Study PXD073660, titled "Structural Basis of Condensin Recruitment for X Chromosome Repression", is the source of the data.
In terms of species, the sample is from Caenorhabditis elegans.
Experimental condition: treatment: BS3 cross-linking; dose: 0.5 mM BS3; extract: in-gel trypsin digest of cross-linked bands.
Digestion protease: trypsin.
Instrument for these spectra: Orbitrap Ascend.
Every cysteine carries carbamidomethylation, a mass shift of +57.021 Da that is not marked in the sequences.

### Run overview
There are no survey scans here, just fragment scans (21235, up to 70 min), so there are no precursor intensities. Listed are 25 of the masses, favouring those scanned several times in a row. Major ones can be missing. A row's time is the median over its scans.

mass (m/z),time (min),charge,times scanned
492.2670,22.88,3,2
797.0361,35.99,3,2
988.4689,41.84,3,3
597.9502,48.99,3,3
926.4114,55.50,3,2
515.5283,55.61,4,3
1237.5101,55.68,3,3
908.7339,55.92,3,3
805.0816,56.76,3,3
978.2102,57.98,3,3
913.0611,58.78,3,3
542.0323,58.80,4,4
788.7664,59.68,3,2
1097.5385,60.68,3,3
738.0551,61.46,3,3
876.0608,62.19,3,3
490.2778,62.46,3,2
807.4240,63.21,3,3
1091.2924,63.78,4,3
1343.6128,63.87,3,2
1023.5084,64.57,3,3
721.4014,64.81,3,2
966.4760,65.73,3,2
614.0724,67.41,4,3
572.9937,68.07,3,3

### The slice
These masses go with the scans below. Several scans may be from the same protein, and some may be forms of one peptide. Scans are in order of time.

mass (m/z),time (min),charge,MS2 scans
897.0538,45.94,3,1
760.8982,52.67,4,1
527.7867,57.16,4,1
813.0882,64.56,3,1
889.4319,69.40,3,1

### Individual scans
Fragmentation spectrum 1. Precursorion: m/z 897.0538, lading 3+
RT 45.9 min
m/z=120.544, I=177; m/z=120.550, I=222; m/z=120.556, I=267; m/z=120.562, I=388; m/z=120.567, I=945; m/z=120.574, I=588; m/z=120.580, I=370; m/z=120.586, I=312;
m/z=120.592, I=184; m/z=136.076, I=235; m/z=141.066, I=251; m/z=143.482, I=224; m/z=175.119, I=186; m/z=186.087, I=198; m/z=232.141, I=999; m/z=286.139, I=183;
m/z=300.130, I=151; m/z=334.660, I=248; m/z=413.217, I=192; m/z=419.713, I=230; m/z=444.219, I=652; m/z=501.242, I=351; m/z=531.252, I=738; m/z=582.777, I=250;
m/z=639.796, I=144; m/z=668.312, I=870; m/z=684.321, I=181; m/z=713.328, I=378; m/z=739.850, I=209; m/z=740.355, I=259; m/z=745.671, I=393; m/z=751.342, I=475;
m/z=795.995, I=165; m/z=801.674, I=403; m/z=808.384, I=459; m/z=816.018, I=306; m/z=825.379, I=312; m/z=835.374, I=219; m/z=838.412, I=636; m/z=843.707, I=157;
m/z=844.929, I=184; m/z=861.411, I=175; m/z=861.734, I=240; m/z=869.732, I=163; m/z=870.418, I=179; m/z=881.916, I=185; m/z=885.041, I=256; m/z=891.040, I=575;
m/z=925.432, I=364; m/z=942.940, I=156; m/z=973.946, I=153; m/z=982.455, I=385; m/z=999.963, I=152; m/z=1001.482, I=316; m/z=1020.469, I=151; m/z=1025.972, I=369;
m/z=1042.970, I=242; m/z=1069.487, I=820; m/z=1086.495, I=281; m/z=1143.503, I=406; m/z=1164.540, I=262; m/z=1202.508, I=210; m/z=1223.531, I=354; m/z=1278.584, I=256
Proposed sequence: GSVCNSSNSFHSFNYYGIHSPDGR, probability 75%
Ions assigned:
136.076	immonium Y
175.119	y1
232.141	y2
334.660	y6(2+)
419.713	y8(2+)
444.219	y4
501.242	y9(2+)
531.252	y5
582.777	y10(2+)
639.796	y11(2+)
668.312	y6
713.328	y12(2+)
816.018	y21(3+)
825.379	y14(2+)
838.412	y8
891.040	precursor-H2O(3+)
1001.482	y9
1042.970	y18(2+)
1086.495	y19(2+)
1143.503	y20(2+)
1164.540	y10
1223.531	y21(2+)
1278.584	y11

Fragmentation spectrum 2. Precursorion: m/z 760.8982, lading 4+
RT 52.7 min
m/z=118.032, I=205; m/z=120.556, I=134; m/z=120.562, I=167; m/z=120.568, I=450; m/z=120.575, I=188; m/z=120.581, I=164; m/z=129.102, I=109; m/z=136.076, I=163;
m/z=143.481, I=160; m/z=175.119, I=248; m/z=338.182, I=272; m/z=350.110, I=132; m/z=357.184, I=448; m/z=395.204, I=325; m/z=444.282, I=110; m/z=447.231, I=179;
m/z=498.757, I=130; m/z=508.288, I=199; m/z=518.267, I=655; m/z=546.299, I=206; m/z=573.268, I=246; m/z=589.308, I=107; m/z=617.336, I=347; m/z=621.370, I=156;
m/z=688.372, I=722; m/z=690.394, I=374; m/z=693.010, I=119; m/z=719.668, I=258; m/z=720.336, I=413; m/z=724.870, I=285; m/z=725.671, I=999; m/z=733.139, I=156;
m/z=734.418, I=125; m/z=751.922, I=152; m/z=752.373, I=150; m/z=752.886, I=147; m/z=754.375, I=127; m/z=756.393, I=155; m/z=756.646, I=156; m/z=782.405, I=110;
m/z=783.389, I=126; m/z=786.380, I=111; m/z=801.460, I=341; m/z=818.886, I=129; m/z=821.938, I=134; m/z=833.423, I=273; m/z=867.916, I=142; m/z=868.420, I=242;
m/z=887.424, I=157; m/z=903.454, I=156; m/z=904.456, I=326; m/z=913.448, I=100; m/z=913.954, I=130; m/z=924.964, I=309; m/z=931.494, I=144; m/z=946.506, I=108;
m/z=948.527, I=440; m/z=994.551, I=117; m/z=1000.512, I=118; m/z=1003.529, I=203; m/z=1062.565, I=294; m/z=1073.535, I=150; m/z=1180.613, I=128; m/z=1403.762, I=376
Proposed sequence: unassigned

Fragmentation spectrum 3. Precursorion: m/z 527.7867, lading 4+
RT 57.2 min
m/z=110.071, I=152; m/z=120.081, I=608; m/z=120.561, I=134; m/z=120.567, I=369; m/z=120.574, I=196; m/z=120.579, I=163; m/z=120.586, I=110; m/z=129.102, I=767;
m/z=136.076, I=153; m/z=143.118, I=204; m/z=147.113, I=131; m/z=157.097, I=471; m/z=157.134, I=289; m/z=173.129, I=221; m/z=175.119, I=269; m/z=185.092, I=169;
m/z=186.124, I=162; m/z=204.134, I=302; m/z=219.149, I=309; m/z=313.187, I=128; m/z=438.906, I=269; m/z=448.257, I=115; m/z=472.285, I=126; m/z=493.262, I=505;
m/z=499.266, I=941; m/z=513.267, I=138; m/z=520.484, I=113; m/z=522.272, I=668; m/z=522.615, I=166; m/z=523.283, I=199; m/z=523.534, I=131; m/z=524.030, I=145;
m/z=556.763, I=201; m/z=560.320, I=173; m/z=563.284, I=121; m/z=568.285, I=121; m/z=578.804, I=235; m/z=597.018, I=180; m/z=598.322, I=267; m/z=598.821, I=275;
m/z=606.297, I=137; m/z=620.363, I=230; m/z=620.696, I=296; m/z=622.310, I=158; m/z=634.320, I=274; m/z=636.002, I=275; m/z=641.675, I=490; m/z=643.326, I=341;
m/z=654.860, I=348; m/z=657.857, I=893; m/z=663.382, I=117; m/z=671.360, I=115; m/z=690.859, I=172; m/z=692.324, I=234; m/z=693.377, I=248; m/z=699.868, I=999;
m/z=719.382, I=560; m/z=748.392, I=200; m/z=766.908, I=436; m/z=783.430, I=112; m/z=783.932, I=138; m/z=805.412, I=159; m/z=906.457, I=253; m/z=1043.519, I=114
Proposed sequence: unidentified

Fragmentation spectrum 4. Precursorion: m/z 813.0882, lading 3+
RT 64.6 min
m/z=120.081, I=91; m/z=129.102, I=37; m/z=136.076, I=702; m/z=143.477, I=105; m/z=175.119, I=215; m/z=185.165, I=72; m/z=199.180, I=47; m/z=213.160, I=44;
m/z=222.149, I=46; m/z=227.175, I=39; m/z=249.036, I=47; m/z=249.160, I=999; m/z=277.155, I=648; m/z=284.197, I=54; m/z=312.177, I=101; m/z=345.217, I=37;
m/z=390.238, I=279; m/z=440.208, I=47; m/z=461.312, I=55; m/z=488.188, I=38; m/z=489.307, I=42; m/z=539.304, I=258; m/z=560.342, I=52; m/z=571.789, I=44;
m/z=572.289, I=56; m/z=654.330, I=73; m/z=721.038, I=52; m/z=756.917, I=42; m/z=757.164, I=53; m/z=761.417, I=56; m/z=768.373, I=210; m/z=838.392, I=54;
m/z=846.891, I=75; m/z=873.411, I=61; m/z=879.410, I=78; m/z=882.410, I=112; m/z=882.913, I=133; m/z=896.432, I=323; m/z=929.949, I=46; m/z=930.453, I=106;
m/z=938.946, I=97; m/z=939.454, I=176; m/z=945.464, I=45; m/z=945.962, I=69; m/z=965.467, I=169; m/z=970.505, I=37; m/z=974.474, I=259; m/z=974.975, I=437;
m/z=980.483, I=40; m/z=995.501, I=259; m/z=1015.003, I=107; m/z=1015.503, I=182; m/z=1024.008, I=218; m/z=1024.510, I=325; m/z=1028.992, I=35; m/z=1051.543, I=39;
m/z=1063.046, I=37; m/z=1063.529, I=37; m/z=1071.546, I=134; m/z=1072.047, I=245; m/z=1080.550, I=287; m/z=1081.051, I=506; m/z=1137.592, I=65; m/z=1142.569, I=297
Proposed sequence: YILAVIFTFMQMHFIFSNSK, probability 35% or YILVAIFTFMQMHFIFSNSK, probability 5%
From: Otopetrin-2 (otpl-5, G4SFC1), if the peptide is right
Ions assigned, taking the likeliest candidate:
120.081	immonium F
129.102	y1-H2O
136.076	immonium Y
185.165	internal VI-CO
199.180	internal IL-CO
213.160	internal VI
227.175	internal IL
249.160	a2
277.155	b2
284.197	internal LAV
390.238	b3
560.342	b5
721.038	y18(3+)
882.913	y14(2+)
930.453	y15-H2O(2+)
939.454	y15(2+)
980.483	y16-NH3(2+)
1015.503	y17-H2O(2+)
1024.510	y17(2+)
1072.047	y18-H2O(2+)
1081.051	y18(2+)
1137.592	y19(2+)

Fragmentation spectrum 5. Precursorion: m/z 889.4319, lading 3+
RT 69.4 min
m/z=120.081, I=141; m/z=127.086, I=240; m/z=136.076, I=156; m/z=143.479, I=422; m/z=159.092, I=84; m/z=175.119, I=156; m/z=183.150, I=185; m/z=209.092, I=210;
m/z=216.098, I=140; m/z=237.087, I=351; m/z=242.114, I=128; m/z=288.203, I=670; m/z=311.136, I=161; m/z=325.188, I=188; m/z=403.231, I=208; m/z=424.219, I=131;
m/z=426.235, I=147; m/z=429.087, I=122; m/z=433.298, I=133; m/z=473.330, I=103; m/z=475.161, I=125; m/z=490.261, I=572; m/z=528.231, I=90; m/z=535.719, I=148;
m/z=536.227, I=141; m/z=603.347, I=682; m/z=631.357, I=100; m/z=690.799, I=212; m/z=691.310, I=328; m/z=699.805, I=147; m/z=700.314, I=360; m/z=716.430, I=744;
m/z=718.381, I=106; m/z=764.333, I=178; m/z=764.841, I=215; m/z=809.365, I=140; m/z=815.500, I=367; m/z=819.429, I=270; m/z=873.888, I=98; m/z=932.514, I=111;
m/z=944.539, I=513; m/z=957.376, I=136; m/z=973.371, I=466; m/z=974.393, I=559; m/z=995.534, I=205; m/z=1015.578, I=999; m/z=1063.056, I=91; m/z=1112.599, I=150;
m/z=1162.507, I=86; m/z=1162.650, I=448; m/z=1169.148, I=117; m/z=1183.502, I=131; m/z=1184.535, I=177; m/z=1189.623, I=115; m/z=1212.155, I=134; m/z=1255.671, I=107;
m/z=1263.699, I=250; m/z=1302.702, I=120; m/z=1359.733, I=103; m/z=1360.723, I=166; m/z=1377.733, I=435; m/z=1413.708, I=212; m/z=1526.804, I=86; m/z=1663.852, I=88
Proposed sequence: no reliable match

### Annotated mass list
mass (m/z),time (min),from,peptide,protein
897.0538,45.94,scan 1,GSVCNSSNSFHSFNYYGIHSPDGR (uncertain),-
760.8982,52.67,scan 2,unlabelled,-
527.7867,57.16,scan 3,unlabelled,-
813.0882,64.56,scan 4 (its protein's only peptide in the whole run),YILAVIFTFMQMHFIFSNSK (only a guess),"otpl-5, if the peptide is right (rests on one peptide)"
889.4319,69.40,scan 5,unlabelled,-